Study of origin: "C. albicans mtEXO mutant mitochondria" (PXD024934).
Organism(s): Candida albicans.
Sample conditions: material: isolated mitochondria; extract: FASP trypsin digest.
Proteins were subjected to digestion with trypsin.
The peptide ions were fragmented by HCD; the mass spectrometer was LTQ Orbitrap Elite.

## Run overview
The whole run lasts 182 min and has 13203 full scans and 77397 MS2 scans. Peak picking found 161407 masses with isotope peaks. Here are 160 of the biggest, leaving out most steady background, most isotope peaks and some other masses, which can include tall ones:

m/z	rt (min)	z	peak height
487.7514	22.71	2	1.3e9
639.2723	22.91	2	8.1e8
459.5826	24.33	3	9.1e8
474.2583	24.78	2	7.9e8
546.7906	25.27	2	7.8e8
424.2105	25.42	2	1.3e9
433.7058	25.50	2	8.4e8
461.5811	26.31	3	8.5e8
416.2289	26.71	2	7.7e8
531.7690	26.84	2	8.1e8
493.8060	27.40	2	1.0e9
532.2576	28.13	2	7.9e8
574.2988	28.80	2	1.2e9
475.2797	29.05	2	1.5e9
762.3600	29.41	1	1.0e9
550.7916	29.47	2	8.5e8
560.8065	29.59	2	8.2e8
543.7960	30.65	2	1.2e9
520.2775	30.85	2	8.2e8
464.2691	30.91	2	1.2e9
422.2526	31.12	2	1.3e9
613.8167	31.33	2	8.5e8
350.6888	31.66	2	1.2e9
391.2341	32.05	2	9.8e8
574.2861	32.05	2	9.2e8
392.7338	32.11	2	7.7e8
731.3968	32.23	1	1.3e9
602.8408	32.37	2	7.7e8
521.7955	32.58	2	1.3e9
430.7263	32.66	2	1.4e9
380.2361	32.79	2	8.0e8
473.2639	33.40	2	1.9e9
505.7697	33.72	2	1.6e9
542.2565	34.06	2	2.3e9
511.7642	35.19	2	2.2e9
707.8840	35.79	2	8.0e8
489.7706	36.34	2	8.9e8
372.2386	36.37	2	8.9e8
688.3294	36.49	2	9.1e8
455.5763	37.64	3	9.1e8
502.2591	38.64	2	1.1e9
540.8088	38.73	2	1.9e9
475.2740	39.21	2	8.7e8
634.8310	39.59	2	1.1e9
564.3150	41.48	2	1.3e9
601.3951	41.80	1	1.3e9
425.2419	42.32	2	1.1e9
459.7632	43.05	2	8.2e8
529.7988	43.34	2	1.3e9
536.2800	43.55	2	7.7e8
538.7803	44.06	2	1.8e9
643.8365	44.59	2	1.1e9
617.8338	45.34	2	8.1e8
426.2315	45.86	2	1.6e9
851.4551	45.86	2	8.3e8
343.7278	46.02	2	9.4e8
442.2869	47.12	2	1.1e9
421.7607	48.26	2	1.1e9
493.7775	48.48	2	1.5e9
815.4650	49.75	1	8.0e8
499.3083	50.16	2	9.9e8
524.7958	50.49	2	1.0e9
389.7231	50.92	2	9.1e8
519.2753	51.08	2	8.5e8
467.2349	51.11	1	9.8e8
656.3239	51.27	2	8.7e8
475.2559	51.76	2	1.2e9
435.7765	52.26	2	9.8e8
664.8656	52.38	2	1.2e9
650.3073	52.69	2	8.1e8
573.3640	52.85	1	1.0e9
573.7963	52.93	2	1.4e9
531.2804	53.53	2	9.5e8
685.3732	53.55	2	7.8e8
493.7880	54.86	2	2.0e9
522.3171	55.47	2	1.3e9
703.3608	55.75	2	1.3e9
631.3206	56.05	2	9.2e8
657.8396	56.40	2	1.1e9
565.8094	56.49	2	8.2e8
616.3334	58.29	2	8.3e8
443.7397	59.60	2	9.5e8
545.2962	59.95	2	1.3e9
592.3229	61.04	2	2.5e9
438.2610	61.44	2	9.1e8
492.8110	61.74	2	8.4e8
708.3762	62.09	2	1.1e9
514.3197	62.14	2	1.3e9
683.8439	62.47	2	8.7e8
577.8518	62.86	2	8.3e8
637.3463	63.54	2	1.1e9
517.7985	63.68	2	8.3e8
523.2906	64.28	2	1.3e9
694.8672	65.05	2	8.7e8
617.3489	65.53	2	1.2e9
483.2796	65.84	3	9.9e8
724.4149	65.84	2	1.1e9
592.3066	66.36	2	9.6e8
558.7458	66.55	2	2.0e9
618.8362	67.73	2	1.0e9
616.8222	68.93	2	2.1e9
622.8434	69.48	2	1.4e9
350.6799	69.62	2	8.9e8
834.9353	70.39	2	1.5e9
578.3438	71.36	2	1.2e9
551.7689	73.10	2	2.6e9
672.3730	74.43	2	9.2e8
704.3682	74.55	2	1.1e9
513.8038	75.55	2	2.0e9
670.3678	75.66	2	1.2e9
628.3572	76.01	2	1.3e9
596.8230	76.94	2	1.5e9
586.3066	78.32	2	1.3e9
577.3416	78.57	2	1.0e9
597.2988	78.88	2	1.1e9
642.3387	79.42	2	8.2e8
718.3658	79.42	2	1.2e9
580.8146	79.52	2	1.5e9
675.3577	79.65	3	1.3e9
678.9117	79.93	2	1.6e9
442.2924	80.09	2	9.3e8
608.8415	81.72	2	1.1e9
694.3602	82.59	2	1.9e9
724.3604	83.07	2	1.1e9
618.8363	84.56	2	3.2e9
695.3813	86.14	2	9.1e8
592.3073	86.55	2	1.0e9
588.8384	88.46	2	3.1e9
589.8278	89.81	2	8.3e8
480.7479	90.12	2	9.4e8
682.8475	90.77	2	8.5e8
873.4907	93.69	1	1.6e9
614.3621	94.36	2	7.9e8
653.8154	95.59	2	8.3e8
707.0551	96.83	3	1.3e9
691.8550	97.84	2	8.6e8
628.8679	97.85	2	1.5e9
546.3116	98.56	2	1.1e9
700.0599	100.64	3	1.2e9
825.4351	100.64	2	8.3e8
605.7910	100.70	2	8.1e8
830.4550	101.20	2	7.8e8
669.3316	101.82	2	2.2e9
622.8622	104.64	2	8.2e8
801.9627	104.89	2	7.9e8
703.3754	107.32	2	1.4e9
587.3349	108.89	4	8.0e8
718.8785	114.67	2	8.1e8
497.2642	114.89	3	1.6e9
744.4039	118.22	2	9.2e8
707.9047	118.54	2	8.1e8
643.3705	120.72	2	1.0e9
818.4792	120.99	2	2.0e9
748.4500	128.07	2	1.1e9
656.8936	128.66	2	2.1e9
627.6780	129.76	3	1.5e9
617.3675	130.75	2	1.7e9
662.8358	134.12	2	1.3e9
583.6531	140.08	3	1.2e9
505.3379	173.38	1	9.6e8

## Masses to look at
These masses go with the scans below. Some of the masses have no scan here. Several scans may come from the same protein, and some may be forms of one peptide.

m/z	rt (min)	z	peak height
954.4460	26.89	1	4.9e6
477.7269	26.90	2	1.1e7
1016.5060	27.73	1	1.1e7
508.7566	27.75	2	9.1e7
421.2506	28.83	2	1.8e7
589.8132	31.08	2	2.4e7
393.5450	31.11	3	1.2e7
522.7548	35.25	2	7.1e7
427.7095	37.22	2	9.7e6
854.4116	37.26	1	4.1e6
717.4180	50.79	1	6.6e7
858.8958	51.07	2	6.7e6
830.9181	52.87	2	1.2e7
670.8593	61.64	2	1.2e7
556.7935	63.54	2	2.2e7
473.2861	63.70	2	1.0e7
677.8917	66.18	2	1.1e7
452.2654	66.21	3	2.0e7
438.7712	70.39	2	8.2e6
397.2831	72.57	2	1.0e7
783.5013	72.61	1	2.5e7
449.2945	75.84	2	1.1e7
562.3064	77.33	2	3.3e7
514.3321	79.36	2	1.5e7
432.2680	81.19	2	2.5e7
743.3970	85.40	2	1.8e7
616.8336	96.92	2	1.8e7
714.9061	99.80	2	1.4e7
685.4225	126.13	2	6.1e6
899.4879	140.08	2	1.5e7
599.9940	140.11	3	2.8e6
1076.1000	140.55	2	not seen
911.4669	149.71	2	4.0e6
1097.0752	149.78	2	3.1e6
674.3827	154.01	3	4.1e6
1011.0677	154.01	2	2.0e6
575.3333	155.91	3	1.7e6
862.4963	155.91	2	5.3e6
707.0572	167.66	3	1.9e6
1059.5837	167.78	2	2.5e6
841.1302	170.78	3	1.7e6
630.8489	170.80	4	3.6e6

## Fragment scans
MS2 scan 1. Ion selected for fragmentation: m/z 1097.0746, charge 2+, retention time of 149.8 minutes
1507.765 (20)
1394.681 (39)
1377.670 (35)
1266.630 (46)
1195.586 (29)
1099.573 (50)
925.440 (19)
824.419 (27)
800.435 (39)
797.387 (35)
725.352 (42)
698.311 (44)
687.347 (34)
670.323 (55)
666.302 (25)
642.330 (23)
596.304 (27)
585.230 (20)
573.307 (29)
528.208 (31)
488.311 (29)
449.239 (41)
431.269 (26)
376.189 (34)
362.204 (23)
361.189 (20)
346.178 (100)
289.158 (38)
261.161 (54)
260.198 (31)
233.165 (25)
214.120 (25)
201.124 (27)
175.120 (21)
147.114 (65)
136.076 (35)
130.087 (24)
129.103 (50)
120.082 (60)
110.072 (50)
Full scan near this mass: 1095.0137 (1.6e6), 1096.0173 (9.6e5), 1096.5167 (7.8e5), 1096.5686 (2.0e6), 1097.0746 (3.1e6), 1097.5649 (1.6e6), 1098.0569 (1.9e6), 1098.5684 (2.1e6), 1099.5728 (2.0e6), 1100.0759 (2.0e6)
Leading candidate: STSHDGLVQYQDIFIDIIK picked at isotope +1
Estimated probability: 99%
Protein: Gcn1p (GCN1, A0A1D8PIR2)
Marked peaks: 110.07 is H immonium; 120.08 is F immonium; 129.10 is y1-H2O+; 130.09 is y1-NH3+; 136.08 is Y immonium; 147.11 is y1+; 260.20 is y2+; 376.19 is int(DIF); 488.31 is y4+; 528.21 is b5+; 585.23 is b6+; 666.30 is b12++; 670.32 is a7+; 698.31 is b7+; 797.39 is b8+; 925.44 is b9+

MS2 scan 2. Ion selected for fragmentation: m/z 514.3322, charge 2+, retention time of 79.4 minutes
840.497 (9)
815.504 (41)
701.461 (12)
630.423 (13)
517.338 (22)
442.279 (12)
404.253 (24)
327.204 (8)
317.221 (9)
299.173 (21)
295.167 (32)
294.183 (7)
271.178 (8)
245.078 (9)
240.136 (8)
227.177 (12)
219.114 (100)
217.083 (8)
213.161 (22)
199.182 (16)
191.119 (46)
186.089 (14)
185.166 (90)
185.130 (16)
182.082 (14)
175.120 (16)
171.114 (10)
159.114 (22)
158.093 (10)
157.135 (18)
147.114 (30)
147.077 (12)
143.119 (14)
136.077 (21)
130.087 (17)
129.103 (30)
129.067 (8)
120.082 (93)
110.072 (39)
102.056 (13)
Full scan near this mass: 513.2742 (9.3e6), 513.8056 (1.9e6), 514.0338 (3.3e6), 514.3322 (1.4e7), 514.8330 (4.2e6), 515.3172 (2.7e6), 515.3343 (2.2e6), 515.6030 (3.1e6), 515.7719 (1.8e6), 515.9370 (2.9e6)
Leading candidate: LVNAIISGIK
Estimated probability: 99%
Protein: Gcn1p (GCN1, A0A1D8PIR2)
Marked peaks: 129.10 is y1-H2O+; 130.09 is y1-NH3+; 147.11 is y1+; 185.17 is a2+; 213.16 is b2+; 299.17 is int(NAI); 317.22 is y3+; 327.20 is b3+; 404.25 is y4+; 517.34 is y5+; 630.42 is y6+; 701.46 is y7+; 815.50 is y8+

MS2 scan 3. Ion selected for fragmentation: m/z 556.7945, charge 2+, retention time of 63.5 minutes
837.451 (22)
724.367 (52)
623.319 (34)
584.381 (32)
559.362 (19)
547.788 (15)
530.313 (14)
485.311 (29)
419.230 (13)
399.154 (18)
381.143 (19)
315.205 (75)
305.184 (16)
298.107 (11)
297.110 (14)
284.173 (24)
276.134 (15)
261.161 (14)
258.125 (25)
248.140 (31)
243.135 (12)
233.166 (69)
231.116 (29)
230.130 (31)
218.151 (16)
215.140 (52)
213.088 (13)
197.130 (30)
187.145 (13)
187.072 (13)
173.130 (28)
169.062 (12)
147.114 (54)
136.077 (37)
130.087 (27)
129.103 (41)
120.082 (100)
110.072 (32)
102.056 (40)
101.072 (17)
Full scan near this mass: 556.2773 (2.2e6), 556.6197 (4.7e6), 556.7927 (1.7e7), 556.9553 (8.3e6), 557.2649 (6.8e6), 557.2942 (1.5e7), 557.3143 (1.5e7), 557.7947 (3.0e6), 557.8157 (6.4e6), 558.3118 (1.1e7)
Leading candidate: QFITGFNSAK
Estimated probability: 99%
Protein: Gcn1p (GCN1, A0A1D8PIR2)
Marked peaks: 101.07 is a1+; 120.08 is F immonium; 129.10 is y1-H2O+; 130.09 is y1-NH3+; 147.11 is y1+; 218.15 is y2+; 248.14 is a2+; 258.13 is b2-H2O+; 276.13 is b2+; 305.18 is y3+; 419.23 is y4+; 547.79 is p-H2O++; 623.32 is y6+; 724.37 is y7+; 837.45 is y8+

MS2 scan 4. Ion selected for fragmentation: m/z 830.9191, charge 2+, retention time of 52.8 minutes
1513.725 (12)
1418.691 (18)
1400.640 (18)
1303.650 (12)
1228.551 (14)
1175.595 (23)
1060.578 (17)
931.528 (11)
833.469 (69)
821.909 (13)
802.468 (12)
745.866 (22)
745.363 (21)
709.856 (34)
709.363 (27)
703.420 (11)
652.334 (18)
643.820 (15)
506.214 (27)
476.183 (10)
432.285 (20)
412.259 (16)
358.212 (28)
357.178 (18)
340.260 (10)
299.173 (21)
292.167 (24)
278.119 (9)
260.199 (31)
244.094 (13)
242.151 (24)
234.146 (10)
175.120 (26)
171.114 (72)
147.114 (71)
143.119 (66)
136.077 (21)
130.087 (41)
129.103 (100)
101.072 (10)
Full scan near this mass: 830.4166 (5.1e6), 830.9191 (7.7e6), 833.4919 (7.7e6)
Leading candidate: GLADQDEEVRDTALK picked at isotope +1
Estimated probability: 99%
Protein: Gcn1p (GCN1, A0A1D8PIR2)
Marked peaks: 101.07 is Q immonium; 129.10 is y1-H2O+; 130.09 is y1-NH3+; 143.12 is a2+; 147.11 is y1+; 171.11 is b2+; 242.15 is b3+; 244.09 is int(DQ); 260.20 is y2+; 357.18 is b4+; 432.29 is y4+; 643.82 is y11-NH3++; 652.33 is y11++; 703.42 is y6+; 745.36 is y13++; 745.87 is y13++ iso1; 821.91 is p-NH3++; 931.53 is y8+; 1060.58 is y9+; 1175.60 is y10+; 1228.55 is b11+; 1303.65 is y11+; 1400.64 is b13+; 1418.69 is y12+; 1513.73 is b14+

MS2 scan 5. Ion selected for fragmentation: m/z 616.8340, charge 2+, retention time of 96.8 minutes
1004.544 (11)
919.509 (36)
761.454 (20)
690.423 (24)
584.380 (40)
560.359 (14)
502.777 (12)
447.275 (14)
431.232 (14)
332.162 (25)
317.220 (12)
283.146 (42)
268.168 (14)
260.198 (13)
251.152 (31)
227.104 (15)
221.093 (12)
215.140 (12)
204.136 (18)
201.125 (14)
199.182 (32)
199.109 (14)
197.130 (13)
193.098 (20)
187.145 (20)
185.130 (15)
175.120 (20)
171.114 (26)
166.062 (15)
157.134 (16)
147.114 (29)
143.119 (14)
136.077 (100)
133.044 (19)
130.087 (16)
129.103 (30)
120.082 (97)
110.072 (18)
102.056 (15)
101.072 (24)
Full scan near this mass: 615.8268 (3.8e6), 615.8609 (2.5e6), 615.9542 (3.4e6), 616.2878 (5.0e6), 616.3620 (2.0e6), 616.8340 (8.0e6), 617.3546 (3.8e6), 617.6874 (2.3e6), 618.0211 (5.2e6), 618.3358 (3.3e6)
Leading candidate: LGEDSFPGLIGK
Estimated probability: 90%
Protein: Gcn1p (GCN1, A0A1D8PIR2)
Marked peaks: 102.06 is E immonium; 120.08 is F immonium; 129.10 is y1-H2O+; 130.09 is y1-NH3+; 143.12 is a2+; 147.11 is y1+; 171.11 is b2+; 204.14 is y2+; 268.17 is int(PGL); 317.22 is y3+; 332.16 is int(SFP); 584.38 is y6+

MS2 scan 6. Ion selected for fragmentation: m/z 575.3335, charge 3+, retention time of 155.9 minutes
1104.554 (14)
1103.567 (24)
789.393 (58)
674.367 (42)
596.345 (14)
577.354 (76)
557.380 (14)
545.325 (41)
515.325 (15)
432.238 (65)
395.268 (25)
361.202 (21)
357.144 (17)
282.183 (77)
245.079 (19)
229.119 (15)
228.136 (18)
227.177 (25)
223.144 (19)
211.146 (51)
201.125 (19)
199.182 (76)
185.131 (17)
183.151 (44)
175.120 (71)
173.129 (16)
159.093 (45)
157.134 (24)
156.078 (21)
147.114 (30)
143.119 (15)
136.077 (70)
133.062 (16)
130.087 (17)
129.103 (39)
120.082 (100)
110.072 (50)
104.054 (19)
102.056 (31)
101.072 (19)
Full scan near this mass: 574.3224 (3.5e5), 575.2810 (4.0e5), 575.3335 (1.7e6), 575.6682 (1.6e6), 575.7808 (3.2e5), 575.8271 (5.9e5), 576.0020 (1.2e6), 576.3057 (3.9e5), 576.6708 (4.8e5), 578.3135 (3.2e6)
Leading candidate: LIPLAISNLDEIAWR
Estimated probability: 99%
Protein: Gcn1p (GCN1, A0A1D8PIR2)
Marked peaks: 102.06 is E immonium; 159.09 is W immonium; 175.12 is y1+; 199.18 is a2+; 227.18 is b2+; 282.18 is int(PLA); 361.20 is y2+; 395.27 is int(IPLA); 432.24 is y3+; 545.33 is y4+; 596.35 is int(PLAISN); 674.37 is y5+; 789.39 is y6+

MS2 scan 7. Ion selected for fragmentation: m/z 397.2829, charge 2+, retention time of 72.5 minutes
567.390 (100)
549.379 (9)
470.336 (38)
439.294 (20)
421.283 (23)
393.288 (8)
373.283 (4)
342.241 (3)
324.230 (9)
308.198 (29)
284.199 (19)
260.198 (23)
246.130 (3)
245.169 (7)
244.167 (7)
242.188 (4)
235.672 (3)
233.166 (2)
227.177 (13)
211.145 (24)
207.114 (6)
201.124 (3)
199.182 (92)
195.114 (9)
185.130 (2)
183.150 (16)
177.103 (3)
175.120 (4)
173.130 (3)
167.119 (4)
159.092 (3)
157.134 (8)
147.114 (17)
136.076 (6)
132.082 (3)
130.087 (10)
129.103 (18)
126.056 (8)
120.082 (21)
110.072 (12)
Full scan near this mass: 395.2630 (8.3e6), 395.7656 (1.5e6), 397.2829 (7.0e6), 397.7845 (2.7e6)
Leading candidate: IIPPILK
Estimated probability: 99%
Protein: Gcn1p (GCN1, A0A1D8PIR2)
Marked peaks: 129.10 is y1-H2O+; 130.09 is y1-NH3+; 147.11 is y1+; 167.12 is int(PP-CO); 183.15 is int(IP-CO); 195.11 is int(PP); 199.18 is a2+; 211.15 is int(IP); 227.18 is b2+; 235.67 is y4++; 242.19 is y2-H2O+; 260.20 is y2+; 284.20 is y5++; 308.20 is int(IPP); 324.23 is b3+; 373.28 is y3+; 393.29 is a4+; 421.28 is b4+; 470.34 is y4+; 567.39 is y5+

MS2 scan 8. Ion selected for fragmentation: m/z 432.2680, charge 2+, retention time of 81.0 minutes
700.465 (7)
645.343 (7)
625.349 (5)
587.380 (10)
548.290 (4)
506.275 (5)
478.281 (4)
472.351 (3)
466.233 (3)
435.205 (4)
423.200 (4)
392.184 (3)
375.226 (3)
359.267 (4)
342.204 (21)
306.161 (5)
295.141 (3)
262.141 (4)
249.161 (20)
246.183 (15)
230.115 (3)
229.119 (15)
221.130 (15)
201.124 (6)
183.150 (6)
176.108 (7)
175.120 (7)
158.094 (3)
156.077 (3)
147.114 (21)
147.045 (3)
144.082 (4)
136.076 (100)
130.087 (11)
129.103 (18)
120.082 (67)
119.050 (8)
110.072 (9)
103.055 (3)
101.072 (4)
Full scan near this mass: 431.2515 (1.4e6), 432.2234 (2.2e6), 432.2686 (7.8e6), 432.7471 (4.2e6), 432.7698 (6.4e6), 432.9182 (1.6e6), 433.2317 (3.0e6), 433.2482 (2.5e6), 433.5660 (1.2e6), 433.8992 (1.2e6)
Leading candidate: YLDIIVK
Estimated probability: 65%
Competing matches: YLDLIVK [35%]
Leucine and isoleucine cannot be told apart here.
Protein: Gcn1p (GCN1, A0A1D8PIR2)
Marked peaks for the first candidate: 129.10 is y1-H2O+; 130.09 is y1-NH3+; 136.08 is Y immonium; 147.11 is y1+; 201.12 is int(LD-CO); 229.12 is int(LD); 246.18 is y2+; 249.16 is a2+; 342.20 is int(LDI); 359.27 is y3+; 392.18 is b3+; 472.35 is y4+; 587.38 is y5+; 700.47 is y6+

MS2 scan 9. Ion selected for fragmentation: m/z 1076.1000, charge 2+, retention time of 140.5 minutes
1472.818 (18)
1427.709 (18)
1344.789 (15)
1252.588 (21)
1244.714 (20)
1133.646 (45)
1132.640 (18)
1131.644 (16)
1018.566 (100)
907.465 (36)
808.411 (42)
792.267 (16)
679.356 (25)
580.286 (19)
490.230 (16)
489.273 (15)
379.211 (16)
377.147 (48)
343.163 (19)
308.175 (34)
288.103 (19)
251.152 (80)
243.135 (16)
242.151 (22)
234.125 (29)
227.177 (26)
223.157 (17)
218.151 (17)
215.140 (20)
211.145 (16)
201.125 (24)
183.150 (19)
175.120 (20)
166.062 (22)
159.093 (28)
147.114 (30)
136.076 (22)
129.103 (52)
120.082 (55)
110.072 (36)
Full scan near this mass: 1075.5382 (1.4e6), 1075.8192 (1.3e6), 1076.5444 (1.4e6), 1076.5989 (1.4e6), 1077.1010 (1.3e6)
Leading candidate: LHGASNVEVLIPIFENSLAK
Estimated probability: 99%
Protein: Gcn1p (GCN1, A0A1D8PIR2)
Marked peaks: 110.07 is H immonium; 120.08 is F immonium; 129.10 is y1-H2O+; 147.11 is y1+; 183.15 is int(IP-CO); 201.13 is y2-NH3+; 211.15 is int(IP); 218.15 is y2+; 223.16 is a2+; 227.18 is int(LI); 251.15 is b2+; 308.18 is b3+; 343.16 is int(NVE); 379.21 is b4+; 580.29 is b6+; 679.36 is b7+; 808.41 is b8+; 907.47 is b9+; 1018.57 is y9+; 1131.64 is y10+; 1132.64 is y10+ iso1; 1133.65 is b11+; 1244.71 is y11+; 1472.82 is y13+

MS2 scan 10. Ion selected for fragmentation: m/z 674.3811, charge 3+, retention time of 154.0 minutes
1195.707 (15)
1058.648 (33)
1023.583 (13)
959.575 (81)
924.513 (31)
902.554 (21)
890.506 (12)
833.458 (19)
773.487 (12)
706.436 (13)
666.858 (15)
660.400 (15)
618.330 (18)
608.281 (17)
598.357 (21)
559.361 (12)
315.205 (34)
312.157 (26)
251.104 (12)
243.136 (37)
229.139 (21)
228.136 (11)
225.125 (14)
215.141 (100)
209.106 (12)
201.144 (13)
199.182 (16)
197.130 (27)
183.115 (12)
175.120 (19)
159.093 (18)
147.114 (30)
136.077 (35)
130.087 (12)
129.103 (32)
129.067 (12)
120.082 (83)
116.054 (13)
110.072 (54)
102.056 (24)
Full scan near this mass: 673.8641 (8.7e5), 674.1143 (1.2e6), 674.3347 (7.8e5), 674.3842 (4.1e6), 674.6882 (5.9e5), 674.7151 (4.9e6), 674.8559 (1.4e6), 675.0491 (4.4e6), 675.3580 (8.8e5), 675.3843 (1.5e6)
Leading candidate: ELLNGDLAHVGPVFALLSR
Estimated probability: 99%
Protein: Gcn1p (GCN1, A0A1D8PIR2)
Marked peaks: 102.06 is a1+; 110.07 is H immonium; 120.08 is F immonium; 175.12 is y1+; 197.13 is int(PV); 209.11 is int(AH); 215.14 is a2+; 225.13 is b2-H2O+; 228.14 is int(LN); 243.14 is b2+; 559.36 is y5+; 598.36 is y11++; 706.44 is y6+; 833.46 is y16++; 902.55 is y8+; 959.58 is y9+; 1058.65 is y10+; 1195.71 is y11+

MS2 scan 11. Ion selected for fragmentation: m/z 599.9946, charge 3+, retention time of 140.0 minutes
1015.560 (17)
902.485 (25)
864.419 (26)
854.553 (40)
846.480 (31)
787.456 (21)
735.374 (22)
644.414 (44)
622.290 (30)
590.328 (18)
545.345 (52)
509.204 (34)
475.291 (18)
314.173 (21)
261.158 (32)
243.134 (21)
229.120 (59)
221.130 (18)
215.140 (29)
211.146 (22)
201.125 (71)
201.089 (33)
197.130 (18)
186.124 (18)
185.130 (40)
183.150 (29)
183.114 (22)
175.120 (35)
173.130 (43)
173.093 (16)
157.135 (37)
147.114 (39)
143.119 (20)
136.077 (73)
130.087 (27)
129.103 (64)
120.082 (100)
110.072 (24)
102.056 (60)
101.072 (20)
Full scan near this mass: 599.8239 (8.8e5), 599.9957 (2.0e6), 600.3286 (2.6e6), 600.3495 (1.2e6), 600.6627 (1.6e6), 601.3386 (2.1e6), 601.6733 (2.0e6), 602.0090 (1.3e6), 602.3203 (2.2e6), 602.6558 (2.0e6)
Leading candidate: LDESLEQEPLVSLLGR
Estimated probability: 90%
Protein: Gcn1p (GCN1, A0A1D8PIR2)
Marked peaks: 101.07 is Q immonium; 102.06 is E immonium; 175.12 is y1+; 201.13 is a2+; 229.12 is b2+; 545.35 is y5+; 644.41 is y6+; 854.55 is y8+

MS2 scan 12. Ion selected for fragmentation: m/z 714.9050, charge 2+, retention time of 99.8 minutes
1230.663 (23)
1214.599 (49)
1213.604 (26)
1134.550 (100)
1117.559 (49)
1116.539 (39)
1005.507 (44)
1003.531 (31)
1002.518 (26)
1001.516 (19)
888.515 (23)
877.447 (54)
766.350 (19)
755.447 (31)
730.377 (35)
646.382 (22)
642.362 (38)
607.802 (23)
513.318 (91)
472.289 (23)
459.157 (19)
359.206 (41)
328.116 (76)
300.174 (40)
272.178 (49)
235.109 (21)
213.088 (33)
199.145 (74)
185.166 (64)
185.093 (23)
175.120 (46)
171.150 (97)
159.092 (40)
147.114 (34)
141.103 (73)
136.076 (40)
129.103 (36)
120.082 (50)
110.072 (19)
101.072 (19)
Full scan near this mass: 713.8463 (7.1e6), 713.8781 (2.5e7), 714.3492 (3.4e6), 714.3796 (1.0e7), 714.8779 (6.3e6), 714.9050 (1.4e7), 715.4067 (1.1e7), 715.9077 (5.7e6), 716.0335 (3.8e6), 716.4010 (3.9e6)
Leading candidate: VVLNDELSEGLIK
Estimated probability: 99%
Protein: Gcn1p (GCN1, A0A1D8PIR2)
Marked peaks: 129.10 is y1-H2O+; 147.11 is y1+; 171.15 is a2+; 199.15 is b2+; 646.38 is y6+; 888.52 is y8+; 1003.53 is y9+; 1230.66 is y11+

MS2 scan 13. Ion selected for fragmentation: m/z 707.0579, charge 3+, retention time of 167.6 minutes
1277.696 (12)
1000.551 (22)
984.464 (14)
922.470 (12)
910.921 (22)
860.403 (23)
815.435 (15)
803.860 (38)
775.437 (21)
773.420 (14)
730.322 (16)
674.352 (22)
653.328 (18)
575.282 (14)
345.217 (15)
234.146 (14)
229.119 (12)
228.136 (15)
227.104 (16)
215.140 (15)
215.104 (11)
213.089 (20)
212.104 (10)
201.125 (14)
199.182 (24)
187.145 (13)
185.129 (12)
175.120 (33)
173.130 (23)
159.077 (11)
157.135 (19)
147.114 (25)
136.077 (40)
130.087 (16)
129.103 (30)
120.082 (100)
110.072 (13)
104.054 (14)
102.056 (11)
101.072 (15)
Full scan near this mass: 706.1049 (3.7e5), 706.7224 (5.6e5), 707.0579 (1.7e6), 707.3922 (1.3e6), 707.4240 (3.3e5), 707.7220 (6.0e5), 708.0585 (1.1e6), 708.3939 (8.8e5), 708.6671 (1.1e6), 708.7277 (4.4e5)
Leading candidate: NPEIQAIVPDLINAIGDPTK picked at isotope +1
Estimated probability: 70%
Competing matches: IADSGLTALSYTQELRPGVK [5%]
The evidence is split between these peptides.
Protein: Gcn1p (GCN1, A0A1D8PIR2), if the peptide is right
Marked peaks for the first candidate: 101.07 is Q immonium; 102.06 is E immonium; 129.10 is y1-H2O+; 130.09 is y1-NH3+; 147.11 is y1+; 212.10 is b2+; 345.22 is y3+; 653.33 is b6+; 815.44 is y8+

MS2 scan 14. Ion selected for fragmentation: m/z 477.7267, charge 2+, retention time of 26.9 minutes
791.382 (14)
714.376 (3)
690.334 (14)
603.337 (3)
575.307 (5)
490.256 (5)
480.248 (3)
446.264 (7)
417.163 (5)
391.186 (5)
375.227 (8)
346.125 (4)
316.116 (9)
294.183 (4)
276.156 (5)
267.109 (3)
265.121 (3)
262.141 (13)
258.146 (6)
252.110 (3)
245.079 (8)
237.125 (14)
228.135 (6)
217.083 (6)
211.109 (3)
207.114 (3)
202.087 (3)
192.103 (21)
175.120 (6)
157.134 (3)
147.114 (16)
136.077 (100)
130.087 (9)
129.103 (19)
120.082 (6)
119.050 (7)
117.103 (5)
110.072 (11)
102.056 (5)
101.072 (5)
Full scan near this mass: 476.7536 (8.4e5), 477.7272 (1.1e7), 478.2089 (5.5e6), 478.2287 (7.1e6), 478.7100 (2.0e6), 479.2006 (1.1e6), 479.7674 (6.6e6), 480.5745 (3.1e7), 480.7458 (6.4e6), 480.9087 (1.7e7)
Leading candidate: YTDEALDK
Estimated probability: 99%
Protein: Gcn1p (GCN1, A0A1D8PIR2)
Marked peaks: 102.06 is E immonium; 129.10 is y1-H2O+; 130.09 is y1-NH3+; 136.08 is Y immonium; 147.11 is y1+; 217.08 is int(TD); 237.13 is a2+; 245.08 is int(DE); 262.14 is y2+; 265.12 is b2+; 316.12 is int(DEA); 346.13 is int(TDE); 375.23 is y3+; 417.16 is int(TDEA); 446.26 is y4+; 575.31 is y5+; 690.33 is y6+; 791.38 is y7+

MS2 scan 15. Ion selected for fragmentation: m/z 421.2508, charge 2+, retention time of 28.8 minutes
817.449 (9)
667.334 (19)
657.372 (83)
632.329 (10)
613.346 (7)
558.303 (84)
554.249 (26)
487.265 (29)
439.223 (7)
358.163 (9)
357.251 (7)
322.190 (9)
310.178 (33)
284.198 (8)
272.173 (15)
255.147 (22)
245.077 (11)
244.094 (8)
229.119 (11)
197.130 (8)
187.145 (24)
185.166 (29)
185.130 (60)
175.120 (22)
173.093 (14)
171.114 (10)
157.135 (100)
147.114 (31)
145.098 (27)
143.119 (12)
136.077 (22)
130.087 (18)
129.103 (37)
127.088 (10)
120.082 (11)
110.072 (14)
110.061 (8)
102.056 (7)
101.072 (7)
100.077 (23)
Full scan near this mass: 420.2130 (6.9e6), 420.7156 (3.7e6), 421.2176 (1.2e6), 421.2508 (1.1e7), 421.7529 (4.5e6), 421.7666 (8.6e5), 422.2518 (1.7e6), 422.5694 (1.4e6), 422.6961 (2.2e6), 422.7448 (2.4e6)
Leading candidate: ALVANTPR
Estimated probability: 99%
Protein: Gcn1p (GCN1, A0A1D8PIR2)
Marked peaks: 143.12 is int(VA-CO); 157.14 is a2+; 171.11 is int(VA); 175.12 is y1+; 185.13 is b2+; 255.15 is y2-NH3+; 272.17 is y2+; 284.20 is b3+; 487.27 is y4+; 558.30 is y5+; 657.37 is y6+

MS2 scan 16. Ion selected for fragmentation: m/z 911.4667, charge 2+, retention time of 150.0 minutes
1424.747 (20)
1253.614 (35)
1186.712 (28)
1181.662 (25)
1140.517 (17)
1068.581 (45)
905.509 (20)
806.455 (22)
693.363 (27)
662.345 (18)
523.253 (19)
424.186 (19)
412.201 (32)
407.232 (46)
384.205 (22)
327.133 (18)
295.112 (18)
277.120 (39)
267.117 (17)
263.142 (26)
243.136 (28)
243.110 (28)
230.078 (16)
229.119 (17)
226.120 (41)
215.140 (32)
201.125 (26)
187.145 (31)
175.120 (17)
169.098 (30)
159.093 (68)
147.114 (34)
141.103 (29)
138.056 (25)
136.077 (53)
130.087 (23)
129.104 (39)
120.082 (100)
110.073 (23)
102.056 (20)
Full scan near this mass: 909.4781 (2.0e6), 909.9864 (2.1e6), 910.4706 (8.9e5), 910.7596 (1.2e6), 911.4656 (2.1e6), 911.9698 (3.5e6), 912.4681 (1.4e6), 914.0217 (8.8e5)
Leading candidate: NDPAGWIYVLTNAPYK
Estimated probability: 99%
Protein: Gcn1p (GCN1, A0A1D8PIR2)
Marked peaks: 129.10 is y1-H2O+; 130.09 is y1-NH3+; 136.08 is Y immonium; 147.11 is y1+; 159.09 is W immonium; 226.12 is int(PAG); 230.08 is b2+; 327.13 is b3+; 407.23 is y3+; 412.20 is int(PAGW); 693.36 is y6+; 806.46 is y7+; 905.51 is y8+; 1068.58 is y9+; 1181.66 is y10+

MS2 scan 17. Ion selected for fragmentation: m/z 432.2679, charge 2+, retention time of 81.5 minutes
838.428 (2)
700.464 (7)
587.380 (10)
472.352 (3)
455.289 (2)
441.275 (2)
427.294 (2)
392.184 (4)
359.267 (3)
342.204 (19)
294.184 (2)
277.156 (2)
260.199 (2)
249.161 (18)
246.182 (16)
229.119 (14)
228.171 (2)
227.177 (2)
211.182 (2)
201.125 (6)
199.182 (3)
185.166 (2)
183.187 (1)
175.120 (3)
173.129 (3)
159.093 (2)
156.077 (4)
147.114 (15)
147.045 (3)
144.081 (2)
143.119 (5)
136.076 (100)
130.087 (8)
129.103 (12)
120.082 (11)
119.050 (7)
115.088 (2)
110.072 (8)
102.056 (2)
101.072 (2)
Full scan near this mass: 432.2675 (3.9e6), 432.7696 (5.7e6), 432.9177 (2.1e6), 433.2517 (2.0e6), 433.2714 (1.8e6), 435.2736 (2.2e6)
Leading candidate: YLDIIVK
Estimated probability: 65%
Competing matches: YLDLIVK [35%]
Leucine and isoleucine cannot be told apart here.
Protein: Gcn1p (GCN1, A0A1D8PIR2)
Marked peaks for the first candidate: 129.10 is y1-H2O+; 130.09 is y1-NH3+; 136.08 is Y immonium; 147.11 is y1+; 199.18 is int(II-CO); 201.13 is int(LD-CO); 227.18 is int(II); 228.17 is y2-H2O+; 229.12 is int(LD); 246.18 is y2+; 249.16 is a2+; 277.16 is b2+; 342.20 is int(LDI); 359.27 is y3+; 392.18 is b3+; 441.28 is int(DIIV); 455.29 is int(LDII); 472.35 is y4+; 587.38 is y5+; 700.46 is y6+

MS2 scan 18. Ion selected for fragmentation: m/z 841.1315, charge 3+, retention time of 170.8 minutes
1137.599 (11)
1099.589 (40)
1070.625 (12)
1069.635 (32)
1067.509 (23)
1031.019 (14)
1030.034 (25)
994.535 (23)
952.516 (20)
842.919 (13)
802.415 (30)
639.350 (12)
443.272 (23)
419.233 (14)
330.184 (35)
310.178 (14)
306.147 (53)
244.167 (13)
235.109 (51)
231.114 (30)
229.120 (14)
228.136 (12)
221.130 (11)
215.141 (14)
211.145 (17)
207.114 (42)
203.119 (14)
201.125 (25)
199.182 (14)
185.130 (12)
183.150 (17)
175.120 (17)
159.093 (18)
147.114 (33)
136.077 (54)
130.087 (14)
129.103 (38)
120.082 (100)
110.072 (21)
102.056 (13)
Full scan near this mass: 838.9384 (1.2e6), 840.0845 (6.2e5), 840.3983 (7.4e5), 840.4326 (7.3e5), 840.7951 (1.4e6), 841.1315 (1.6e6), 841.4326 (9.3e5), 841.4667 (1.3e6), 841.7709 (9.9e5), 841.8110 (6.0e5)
Leading candidate: SFALLGVLDSALDKHPGLFEVYK picked at isotope +2
Estimated probability: 90%
Protein: Gcn1p (GCN1, A0A1D8PIR2)
Marked peaks: 102.06 is E immonium; 110.07 is H immonium; 120.08 is F immonium; 129.10 is y1-H2O+; 130.09 is y1-NH3+; 136.08 is Y immonium; 147.11 is y1+; 185.13 is int(AL); 201.13 is int(LD-CO); 207.11 is a2+; 229.12 is int(LD); 235.11 is b2+; 306.15 is b3+; 310.18 is y2+; 419.23 is b4+; 952.52 is y8+; 994.54 is y18++

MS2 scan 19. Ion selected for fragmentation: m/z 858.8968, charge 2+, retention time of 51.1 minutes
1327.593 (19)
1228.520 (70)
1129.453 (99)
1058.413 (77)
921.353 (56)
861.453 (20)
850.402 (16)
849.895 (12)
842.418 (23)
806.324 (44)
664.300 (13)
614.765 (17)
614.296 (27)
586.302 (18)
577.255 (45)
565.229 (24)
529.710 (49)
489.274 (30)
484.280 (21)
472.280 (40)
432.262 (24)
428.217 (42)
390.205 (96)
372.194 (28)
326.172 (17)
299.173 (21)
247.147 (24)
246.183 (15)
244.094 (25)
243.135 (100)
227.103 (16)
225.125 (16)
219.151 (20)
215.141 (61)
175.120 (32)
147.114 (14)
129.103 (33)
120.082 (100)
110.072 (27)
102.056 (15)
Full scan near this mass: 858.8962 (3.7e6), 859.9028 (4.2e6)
Leading candidate: ELFVVAHDNDQNC(cam)R
Estimated probability: 99%
Protein: Gcn1p (GCN1, A0A1D8PIR2)
Marked peaks: 102.06 is a1+; 110.07 is H immonium; 120.08 is F immonium; 175.12 is y1+; 215.14 is a2+; 219.15 is int(FV-CO); 225.13 is b2-H2O+; 243.14 is b2+; 244.09 is int(DQ); 247.15 is int(FV); 372.19 is b3-H2O+; 390.21 is b3+; 489.27 is b4+; 529.71 is y8++; 565.23 is y9++; 577.26 is y4+; 614.77 is y10++; 664.30 is y11++; 806.32 is y6+; 849.90 is p-H2O++; 850.40 is p-H2O++ iso1; 921.35 is y7+; 1058.41 is y8+; 1129.45 is y9+; 1228.52 is y10+; 1327.59 is y11+

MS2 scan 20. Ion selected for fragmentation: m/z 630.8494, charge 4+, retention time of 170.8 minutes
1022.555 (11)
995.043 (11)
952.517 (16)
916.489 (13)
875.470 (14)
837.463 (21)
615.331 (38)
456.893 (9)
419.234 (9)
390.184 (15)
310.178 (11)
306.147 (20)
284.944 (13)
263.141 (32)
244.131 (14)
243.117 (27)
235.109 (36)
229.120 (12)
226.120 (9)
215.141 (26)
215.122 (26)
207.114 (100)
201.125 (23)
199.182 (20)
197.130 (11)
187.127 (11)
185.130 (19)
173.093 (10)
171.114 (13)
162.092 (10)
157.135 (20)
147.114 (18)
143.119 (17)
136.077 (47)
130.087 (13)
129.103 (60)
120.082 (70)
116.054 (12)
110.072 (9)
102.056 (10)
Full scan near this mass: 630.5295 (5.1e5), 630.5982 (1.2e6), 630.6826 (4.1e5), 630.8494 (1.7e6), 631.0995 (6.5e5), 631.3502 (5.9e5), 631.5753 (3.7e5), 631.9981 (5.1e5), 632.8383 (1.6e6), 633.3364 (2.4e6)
Leading candidate: SFALLGVLDSALDKHPGLFEVYK picked at isotope +1
Estimated probability: 90%
Protein: Gcn1p (GCN1, A0A1D8PIR2)
Marked peaks: 102.06 is E immonium; 110.07 is H immonium; 120.08 is F immonium; 129.10 is y1-H2O+; 130.09 is y1-NH3+; 136.08 is Y immonium; 143.12 is int(LG-CO); 147.11 is y1+; 157.14 is int(AL-CO); 171.11 is int(LG); 185.13 is int(AL); 201.13 is int(LD-CO); 207.11 is a2+; 229.12 is int(LD); 235.11 is b2+; 244.13 is int(DK); 263.14 is int(VY); 306.15 is b3+; 310.18 is y2+; 419.23 is b4+; 837.46 is y7-H2O+; 916.49 is y16++; 952.52 is y8+

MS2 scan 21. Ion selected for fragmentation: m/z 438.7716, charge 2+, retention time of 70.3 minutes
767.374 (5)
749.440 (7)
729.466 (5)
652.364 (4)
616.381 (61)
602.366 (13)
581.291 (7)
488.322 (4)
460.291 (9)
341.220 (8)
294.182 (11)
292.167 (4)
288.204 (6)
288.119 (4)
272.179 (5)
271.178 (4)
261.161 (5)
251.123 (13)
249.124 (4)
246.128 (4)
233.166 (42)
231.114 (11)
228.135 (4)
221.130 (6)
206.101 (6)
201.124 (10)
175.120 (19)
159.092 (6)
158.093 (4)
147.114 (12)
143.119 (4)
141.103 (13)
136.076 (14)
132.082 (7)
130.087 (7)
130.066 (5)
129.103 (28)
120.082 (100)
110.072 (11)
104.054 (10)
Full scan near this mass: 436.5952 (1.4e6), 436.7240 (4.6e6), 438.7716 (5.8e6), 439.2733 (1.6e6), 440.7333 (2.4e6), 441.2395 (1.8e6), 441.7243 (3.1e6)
Leading candidate: FIGVATLR
Estimated probability: 99%
Protein: Gcn1p (GCN1, A0A1D8PIR2)
Marked peaks: 120.08 is F immonium; 158.09 is y1-NH3+; 175.12 is y1+; 228.14 is int(GVA); 233.17 is a2+; 261.16 is b2+; 271.18 is y2-NH3+; 288.20 is y2+; 341.22 is int(IGVA); 460.29 is y4+; 616.38 is y6+; 729.47 is y7+

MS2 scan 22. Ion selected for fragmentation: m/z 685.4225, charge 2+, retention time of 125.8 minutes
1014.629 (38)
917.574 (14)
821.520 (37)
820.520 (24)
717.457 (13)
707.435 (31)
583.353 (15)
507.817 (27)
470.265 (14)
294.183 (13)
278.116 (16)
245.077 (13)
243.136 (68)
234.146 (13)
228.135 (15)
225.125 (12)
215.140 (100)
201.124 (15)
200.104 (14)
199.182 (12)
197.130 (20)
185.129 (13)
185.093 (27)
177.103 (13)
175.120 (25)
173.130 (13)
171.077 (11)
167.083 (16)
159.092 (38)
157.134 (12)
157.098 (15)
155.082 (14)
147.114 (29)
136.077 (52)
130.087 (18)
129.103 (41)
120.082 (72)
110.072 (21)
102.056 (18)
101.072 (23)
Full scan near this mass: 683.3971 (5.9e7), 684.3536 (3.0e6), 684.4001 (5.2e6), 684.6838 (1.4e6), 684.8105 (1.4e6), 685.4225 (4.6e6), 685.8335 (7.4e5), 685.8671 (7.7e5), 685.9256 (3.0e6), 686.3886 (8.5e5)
Leading candidate: EILPSLTAIVVSK
Estimated probability: 99%
Protein: Gcn1p (GCN1, A0A1D8PIR2)
Marked peaks: 102.06 is a1+; 129.10 is y1-H2O+; 130.09 is y1-NH3+; 147.11 is y1+; 215.14 is a2+; 225.13 is b2-H2O+; 234.15 is y2+; 243.14 is b2+; 470.27 is int(PSLTA); 507.82 is y10++; 583.35 is int(PSLTAI); 717.46 is y7+; 917.57 is y9+; 1014.63 is y10+

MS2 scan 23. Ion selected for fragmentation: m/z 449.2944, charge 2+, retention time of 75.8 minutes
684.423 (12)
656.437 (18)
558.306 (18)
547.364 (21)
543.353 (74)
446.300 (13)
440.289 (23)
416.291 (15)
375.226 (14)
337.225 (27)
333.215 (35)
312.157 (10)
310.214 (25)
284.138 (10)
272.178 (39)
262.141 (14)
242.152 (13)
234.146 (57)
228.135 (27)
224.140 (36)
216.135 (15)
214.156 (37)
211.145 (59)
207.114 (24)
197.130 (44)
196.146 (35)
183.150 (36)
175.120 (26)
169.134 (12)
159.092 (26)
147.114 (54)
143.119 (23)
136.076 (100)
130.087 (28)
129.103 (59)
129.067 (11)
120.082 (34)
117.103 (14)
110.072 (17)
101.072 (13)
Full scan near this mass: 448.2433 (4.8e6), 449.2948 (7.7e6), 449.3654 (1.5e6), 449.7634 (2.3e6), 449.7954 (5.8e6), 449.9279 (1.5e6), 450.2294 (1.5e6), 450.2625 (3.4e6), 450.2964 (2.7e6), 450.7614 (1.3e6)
Leading candidate: QLLPLVSK
Estimated probability: 99%
Protein: Gcn1p (GCN1, A0A1D8PIR2)
Marked peaks: 101.07 is a1+; 129.10 is y1-H2O+; 130.09 is y1-NH3+; 147.11 is y1+; 183.15 is int(LP-CO); 211.15 is int(LP); 214.16 is a2+; 216.14 is y2-H2O+; 224.14 is b2-H2O+; 234.15 is y2+; 242.15 is b2+; 272.18 is y5++; 310.21 is int(PLV); 333.22 is y3+; 337.23 is b3-H2O+; 440.29 is p-H2O++; 446.30 is y4+; 543.35 is y5+; 547.36 is b5-H2O+; 656.44 is y6+

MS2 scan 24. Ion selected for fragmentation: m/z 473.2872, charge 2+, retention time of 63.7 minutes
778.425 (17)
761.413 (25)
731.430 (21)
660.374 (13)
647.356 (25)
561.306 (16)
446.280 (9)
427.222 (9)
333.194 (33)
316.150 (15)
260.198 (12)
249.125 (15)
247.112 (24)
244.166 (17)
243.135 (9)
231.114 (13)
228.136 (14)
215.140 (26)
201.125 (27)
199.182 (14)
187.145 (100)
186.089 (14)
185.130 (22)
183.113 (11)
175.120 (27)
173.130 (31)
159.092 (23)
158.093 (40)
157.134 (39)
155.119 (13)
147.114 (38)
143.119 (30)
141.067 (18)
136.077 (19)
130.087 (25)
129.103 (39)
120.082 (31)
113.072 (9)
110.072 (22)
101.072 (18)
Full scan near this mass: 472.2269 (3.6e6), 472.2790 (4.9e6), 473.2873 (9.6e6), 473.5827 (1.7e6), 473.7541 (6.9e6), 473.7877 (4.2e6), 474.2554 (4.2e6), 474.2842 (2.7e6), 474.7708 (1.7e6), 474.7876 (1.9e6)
Leading candidate: TLELTLQK
Estimated probability: 80%
Competing matches: TIIITEQK [10%]
The evidence is split between these peptides.
Protein: Gcn1p (GCN1, A0A1D8PIR2), if the peptide is right
Marked peaks for the first candidate: 101.07 is Q immonium; 129.10 is y1-H2O+; 130.09 is y1-NH3+; 147.11 is y1+; 187.15 is a2+; 215.14 is b2+; 731.43 is y6+

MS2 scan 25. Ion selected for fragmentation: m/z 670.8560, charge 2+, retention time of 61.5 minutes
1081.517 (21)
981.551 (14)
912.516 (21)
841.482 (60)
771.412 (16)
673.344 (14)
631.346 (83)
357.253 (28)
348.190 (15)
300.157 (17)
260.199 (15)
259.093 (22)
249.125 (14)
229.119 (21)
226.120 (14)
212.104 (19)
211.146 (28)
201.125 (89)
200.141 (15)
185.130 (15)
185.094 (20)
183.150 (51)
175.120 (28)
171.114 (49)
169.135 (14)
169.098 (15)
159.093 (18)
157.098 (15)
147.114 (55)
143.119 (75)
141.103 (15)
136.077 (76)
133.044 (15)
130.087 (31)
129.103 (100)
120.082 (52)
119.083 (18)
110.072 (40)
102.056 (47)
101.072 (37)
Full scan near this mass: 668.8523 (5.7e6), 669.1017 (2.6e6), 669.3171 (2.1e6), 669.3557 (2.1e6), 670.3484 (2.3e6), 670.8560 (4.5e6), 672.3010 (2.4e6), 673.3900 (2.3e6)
Leading candidate: GIEEAPLPSVSNK
Estimated probability: 90%
Protein: Gcn1p (GCN1, A0A1D8PIR2)
Marked peaks: 102.06 is E immonium; 129.10 is y1-H2O+; 130.09 is y1-NH3+; 143.12 is a2+; 147.11 is y1+; 171.11 is b2+; 300.16 is b3+; 348.19 is y3+; 631.35 is y6+; 841.48 is y8+; 912.52 is y9+

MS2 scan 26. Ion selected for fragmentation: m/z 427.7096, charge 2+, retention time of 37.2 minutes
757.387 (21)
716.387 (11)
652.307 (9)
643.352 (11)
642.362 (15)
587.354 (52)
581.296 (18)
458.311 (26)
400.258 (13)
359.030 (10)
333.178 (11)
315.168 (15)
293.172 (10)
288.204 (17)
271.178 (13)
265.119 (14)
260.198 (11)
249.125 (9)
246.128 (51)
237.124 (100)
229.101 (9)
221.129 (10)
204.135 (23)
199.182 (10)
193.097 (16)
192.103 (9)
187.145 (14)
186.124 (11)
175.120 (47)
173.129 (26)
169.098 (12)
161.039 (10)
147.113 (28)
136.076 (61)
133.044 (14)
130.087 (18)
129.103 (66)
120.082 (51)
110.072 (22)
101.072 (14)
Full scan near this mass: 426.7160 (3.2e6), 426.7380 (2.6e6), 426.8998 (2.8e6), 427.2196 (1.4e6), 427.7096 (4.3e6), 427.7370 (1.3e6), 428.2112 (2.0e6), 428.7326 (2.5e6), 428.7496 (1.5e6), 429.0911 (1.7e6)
Leading candidate: C(cam)ITFEGK
Estimated probability: 99%
Protein: Gcn1p (GCN1, A0A1D8PIR2)
Marked peaks: 120.08 is F immonium; 129.10 is y1-H2O+; 130.09 is y1-NH3+; 133.04 is a1+; 147.11 is y1+; 186.12 is y2-H2O+; 204.14 is y2+; 246.13 is a2+; 315.17 is y3-H2O+; 333.18 is y3+; 581.30 is y5+

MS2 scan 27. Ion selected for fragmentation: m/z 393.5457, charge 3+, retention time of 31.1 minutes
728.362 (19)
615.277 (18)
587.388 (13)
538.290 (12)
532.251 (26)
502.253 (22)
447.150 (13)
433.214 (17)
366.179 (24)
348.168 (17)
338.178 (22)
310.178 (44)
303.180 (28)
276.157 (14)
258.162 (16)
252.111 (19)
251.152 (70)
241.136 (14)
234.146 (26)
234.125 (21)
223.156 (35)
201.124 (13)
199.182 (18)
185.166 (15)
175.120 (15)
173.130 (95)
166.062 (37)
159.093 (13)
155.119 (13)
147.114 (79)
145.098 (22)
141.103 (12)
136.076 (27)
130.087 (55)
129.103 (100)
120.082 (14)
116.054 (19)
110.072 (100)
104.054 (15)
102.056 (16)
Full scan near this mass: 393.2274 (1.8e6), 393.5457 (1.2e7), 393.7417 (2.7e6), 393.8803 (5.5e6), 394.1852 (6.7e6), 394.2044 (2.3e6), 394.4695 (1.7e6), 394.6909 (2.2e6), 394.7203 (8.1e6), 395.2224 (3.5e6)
Leading candidate: SLLHLHDSEK
Estimated probability: 99%
Protein: Gcn1p (GCN1, A0A1D8PIR2)
Marked peaks: 102.06 is E immonium; 110.07 is H immonium; 129.10 is y1-H2O+; 130.09 is y1-NH3+; 147.11 is y1+; 173.13 is a2+; 201.12 is b2+; 276.16 is y2+; 366.18 is int(LHD); 433.21 is y7++; 615.28 is y5+; 728.36 is y6+

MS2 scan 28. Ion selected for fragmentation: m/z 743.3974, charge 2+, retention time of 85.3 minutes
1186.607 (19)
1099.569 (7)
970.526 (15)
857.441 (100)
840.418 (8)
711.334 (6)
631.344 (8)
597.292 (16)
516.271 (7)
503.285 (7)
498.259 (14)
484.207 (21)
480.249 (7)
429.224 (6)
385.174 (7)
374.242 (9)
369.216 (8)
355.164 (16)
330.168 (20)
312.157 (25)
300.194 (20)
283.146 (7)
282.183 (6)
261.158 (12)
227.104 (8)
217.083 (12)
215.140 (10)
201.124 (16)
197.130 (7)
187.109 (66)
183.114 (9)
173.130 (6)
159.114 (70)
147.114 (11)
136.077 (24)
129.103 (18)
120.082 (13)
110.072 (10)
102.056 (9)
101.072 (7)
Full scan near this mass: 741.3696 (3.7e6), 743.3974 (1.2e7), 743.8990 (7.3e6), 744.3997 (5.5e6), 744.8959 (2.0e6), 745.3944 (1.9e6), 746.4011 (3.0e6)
Leading candidate: SVLSEIPEQELNK
Estimated probability: 99%
Protein: Gcn1p (GCN1, A0A1D8PIR2)
Marked peaks: 101.07 is Q immonium; 102.06 is E immonium; 129.10 is y1-H2O+; 147.11 is y1+; 159.11 is a2+; 173.13 is int(LS-CO); 183.11 is int(LS-H2O); 187.11 is b2+; 201.12 is int(LS); 217.08 is int(SE); 227.10 is int(PE); 261.16 is y2+; 282.18 is b3-H2O+; 300.19 is b3+; 312.16 is int(LSE-H2O); 330.17 is int(LSE); 355.16 is int(PEQ); 369.22 is b4-H2O+; 374.24 is y3+; 429.22 is y7++; 484.21 is int(PEQE); 498.26 is b5-H2O+; 503.29 is y4+; 516.27 is b5+; 597.29 is int(PEQEL); 631.34 is y5+; 711.33 is int(PEQELN); 840.42 is y7-NH3+; 857.44 is y7+; 970.53 is y8+; 1099.57 is y9+; 1186.61 is y10+

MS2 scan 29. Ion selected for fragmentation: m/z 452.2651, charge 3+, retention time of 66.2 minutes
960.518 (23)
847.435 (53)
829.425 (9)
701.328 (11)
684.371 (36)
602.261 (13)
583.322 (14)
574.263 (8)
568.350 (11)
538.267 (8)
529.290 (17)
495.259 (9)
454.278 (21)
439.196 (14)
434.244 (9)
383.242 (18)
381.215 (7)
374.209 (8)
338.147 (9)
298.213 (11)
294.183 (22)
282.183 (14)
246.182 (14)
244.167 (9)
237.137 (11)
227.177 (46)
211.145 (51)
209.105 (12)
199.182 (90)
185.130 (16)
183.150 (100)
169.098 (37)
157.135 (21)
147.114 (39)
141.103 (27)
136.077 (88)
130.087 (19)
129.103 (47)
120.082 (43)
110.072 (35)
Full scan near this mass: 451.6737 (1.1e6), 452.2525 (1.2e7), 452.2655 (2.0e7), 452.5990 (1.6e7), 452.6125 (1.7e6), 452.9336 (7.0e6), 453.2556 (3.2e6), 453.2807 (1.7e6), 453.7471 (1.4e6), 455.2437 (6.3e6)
Leading candidate: LLAPLYTEAHVK
Estimated probability: 99%
Protein: Gcn1p (GCN1, A0A1D8PIR2)
Marked peaks: 110.07 is H immonium; 129.10 is y1-H2O+; 130.09 is y1-NH3+; 136.08 is Y immonium; 141.10 is int(AP-CO); 147.11 is y1+; 157.14 is int(LA-CO); 169.10 is int(AP); 183.15 is int(PL-CO); 185.13 is int(LA); 199.18 is a2+; 209.11 is int(AH); 211.15 is int(PL); 227.18 is b2+; 237.14 is int(HV); 246.18 is y2+; 282.18 is int(LAP); 298.21 is b3+; 338.15 is int(EAH); 374.21 is int(PLY); 383.24 is y3+; 439.20 is int(TEAH); 454.28 is y4+; 529.29 is y9++; 583.32 is y5+; 684.37 is y6+; 829.43 is y7-H2O+; 847.44 is y7+; 960.52 is y8+

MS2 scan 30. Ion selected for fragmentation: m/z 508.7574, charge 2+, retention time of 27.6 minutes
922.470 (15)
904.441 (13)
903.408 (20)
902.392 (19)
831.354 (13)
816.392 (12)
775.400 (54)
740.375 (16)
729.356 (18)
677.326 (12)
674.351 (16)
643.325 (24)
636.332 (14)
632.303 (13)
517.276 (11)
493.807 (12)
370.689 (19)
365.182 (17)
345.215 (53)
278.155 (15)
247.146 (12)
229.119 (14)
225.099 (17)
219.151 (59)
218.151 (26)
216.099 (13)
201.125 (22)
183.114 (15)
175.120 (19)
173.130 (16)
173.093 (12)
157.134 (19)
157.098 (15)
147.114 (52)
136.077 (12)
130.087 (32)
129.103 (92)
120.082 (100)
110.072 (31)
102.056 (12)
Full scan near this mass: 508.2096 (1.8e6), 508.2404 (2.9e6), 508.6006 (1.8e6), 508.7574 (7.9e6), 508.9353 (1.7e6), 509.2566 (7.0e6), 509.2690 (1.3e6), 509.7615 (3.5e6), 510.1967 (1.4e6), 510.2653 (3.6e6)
Leading candidate: LSSPDDVQR
Estimated probability: 99%
Protein: Gcn1p (GCN1, A0A1D8PIR2)
Marked peaks: 173.13 is a2+; 175.12 is y1+; 183.11 is b2-H2O+; 201.13 is b2+; 365.18 is y6++; 517.28 is y4+; 632.30 is y5+; 729.36 is y6+; 816.39 is y7+

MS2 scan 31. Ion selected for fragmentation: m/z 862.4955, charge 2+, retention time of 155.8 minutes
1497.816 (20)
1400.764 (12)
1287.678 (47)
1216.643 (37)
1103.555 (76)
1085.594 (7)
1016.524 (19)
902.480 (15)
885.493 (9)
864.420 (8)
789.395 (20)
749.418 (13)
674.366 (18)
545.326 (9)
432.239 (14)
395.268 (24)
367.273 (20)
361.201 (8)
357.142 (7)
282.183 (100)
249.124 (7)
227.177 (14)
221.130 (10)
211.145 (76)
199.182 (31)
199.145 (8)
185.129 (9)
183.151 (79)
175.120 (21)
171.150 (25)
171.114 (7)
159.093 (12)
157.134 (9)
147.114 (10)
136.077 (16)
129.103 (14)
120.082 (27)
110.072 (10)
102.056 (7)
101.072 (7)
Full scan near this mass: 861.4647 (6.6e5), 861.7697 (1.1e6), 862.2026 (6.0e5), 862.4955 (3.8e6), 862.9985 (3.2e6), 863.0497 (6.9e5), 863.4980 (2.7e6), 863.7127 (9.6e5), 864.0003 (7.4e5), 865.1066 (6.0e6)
Same neutral mass as scan 6, in a different charge state and at about the same time. Shared peaks include that scan's b2+, y1+, y2+, y3+, y4+, y5+ and y6+.
Leading candidate: LIPLAISNLDEIAWR
Estimated probability: 99%
Protein: Gcn1p (GCN1, A0A1D8PIR2)
Marked peaks: 102.06 is E immonium; 157.13 is int(LA-CO); 159.09 is W immonium; 175.12 is y1+; 183.15 is int(IP-CO); 185.13 is int(LA); 199.18 is a2+; 211.15 is int(IP); 227.18 is b2+; 282.18 is int(PLA); 361.20 is y2+; 395.27 is int(IPLA); 432.24 is y3+; 545.33 is y4+; 674.37 is y5+; 749.42 is y13++; 789.40 is y6+; 902.48 is y7+; 1016.52 is y8+; 1103.56 is y9+; 1216.64 is y10+; 1287.68 is y11+; 1400.76 is y12+; 1497.82 is y13+

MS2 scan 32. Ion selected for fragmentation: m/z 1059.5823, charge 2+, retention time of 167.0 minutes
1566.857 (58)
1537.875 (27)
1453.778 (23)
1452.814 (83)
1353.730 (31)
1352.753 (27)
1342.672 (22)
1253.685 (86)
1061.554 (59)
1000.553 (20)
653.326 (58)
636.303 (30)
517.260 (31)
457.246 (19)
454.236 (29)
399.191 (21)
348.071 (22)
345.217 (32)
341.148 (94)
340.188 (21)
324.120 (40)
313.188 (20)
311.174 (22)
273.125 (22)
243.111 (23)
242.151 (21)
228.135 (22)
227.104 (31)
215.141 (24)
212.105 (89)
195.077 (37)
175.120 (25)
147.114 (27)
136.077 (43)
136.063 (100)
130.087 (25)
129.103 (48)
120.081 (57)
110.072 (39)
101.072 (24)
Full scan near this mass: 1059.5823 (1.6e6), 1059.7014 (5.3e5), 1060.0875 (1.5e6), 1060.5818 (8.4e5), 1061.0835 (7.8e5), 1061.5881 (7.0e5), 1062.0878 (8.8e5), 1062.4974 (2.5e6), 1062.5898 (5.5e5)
Leading candidate: NPEIQAIVPDLINAIGDPTK
Estimated probability: 90%
Protein: Gcn1p (GCN1, A0A1D8PIR2)
Marked peaks: 101.07 is Q immonium; 129.10 is y1-H2O+; 130.09 is y1-NH3+; 147.11 is y1+; 195.08 is b2-NH3+; 212.11 is b2+; 242.15 is int(AIG); 313.19 is int(IQA); 324.12 is b3-NH3+; 340.19 is int(PEI); 341.15 is b3+; 345.22 is y3+; 454.24 is b4+; 517.26 is y5+; 636.30 is b6-NH3+; 653.33 is b6+; 1253.69 is y12+; 1352.75 is y13+

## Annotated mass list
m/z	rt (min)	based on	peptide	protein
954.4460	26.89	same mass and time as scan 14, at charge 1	YTDEALDK	GCN1
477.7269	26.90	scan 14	YTDEALDK	GCN1
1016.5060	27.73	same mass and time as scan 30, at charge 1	LSSPDDVQR	GCN1
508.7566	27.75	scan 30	LSSPDDVQR	GCN1
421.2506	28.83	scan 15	ALVANTPR	GCN1
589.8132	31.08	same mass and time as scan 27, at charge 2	SLLHLHDSEK	GCN1
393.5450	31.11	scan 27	SLLHLHDSEK	GCN1
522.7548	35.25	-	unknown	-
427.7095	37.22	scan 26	C(cam)ITFEGK	GCN1
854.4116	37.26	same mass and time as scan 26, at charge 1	C(cam)ITFEGK	GCN1
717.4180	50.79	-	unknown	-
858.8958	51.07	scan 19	ELFVVAHDNDQNC(cam)R	GCN1
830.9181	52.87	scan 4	GLADQDEEVRDTALK picked at isotope +1	GCN1
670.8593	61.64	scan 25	GIEEAPLPSVSNK	GCN1
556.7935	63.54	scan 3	QFITGFNSAK	GCN1
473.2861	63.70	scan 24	TLELTLQK (uncertain)	GCN1, if the peptide is right
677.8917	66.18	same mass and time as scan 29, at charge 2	LLAPLYTEAHVK	GCN1
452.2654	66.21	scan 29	LLAPLYTEAHVK	GCN1
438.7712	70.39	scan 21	FIGVATLR	GCN1
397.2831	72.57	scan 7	IIPPILK	GCN1
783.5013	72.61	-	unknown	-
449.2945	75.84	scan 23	QLLPLVSK	GCN1
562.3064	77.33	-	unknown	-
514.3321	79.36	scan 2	LVNAIISGIK	GCN1
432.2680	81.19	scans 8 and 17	YLDIIVK (I or L uncertain)	GCN1
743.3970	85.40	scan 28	SVLSEIPEQELNK	GCN1
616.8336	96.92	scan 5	LGEDSFPGLIGK	GCN1
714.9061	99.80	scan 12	VVLNDELSEGLIK	GCN1
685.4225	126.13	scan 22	EILPSLTAIVVSK	GCN1
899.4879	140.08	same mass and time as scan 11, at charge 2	LDESLEQEPLVSLLGR	GCN1
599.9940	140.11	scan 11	LDESLEQEPLVSLLGR	GCN1
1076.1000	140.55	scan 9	LHGASNVEVLIPIFENSLAK	GCN1
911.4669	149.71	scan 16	NDPAGWIYVLTNAPYK	GCN1
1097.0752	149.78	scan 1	STSHDGLVQYQDIFIDIIK picked at isotope +1	GCN1
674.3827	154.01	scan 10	ELLNGDLAHVGPVFALLSR	GCN1
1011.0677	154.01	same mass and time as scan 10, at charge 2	ELLNGDLAHVGPVFALLSR	GCN1
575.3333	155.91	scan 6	LIPLAISNLDEIAWR	GCN1
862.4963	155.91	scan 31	LIPLAISNLDEIAWR	GCN1
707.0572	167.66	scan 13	NPEIQAIVPDLINAIGDPTK picked at isotope +1 (uncertain)	GCN1, if the peptide is right
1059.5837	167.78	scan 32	NPEIQAIVPDLINAIGDPTK	GCN1
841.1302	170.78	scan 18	SFALLGVLDSALDKHPGLFEVYK picked at isotope +2	GCN1
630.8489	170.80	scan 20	SFALLGVLDSALDKHPGLFEVYK picked at isotope +1	GCN1

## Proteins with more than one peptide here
- Scans 1, 2, 3, 4, 5, 6, 7, 8, 9, 10, 11, 12, 14, 15, 16, 17, 18, 19, 20, 21, 22, 23, 25, 26, 27, 28, 29, 30, 31 and 32: 27 peptides of Gcn1p (GCN1, A0A1D8PIR2). These scans cover residues 33-45, 137-143, 169-175, 178-200, 281-290, 338-347, 351-358, 387-396, 427-439, 481-496, 505-536, 764-771, 777-792, 947-960, 1057-1068, 1098-1117, 1298-1312, 1371-1398, 1487-1498, 1573-1594, 1697-1704, 1708-1729 and 1774-1792 of its 2415 residues. Scans 13 and 24 may belong here too.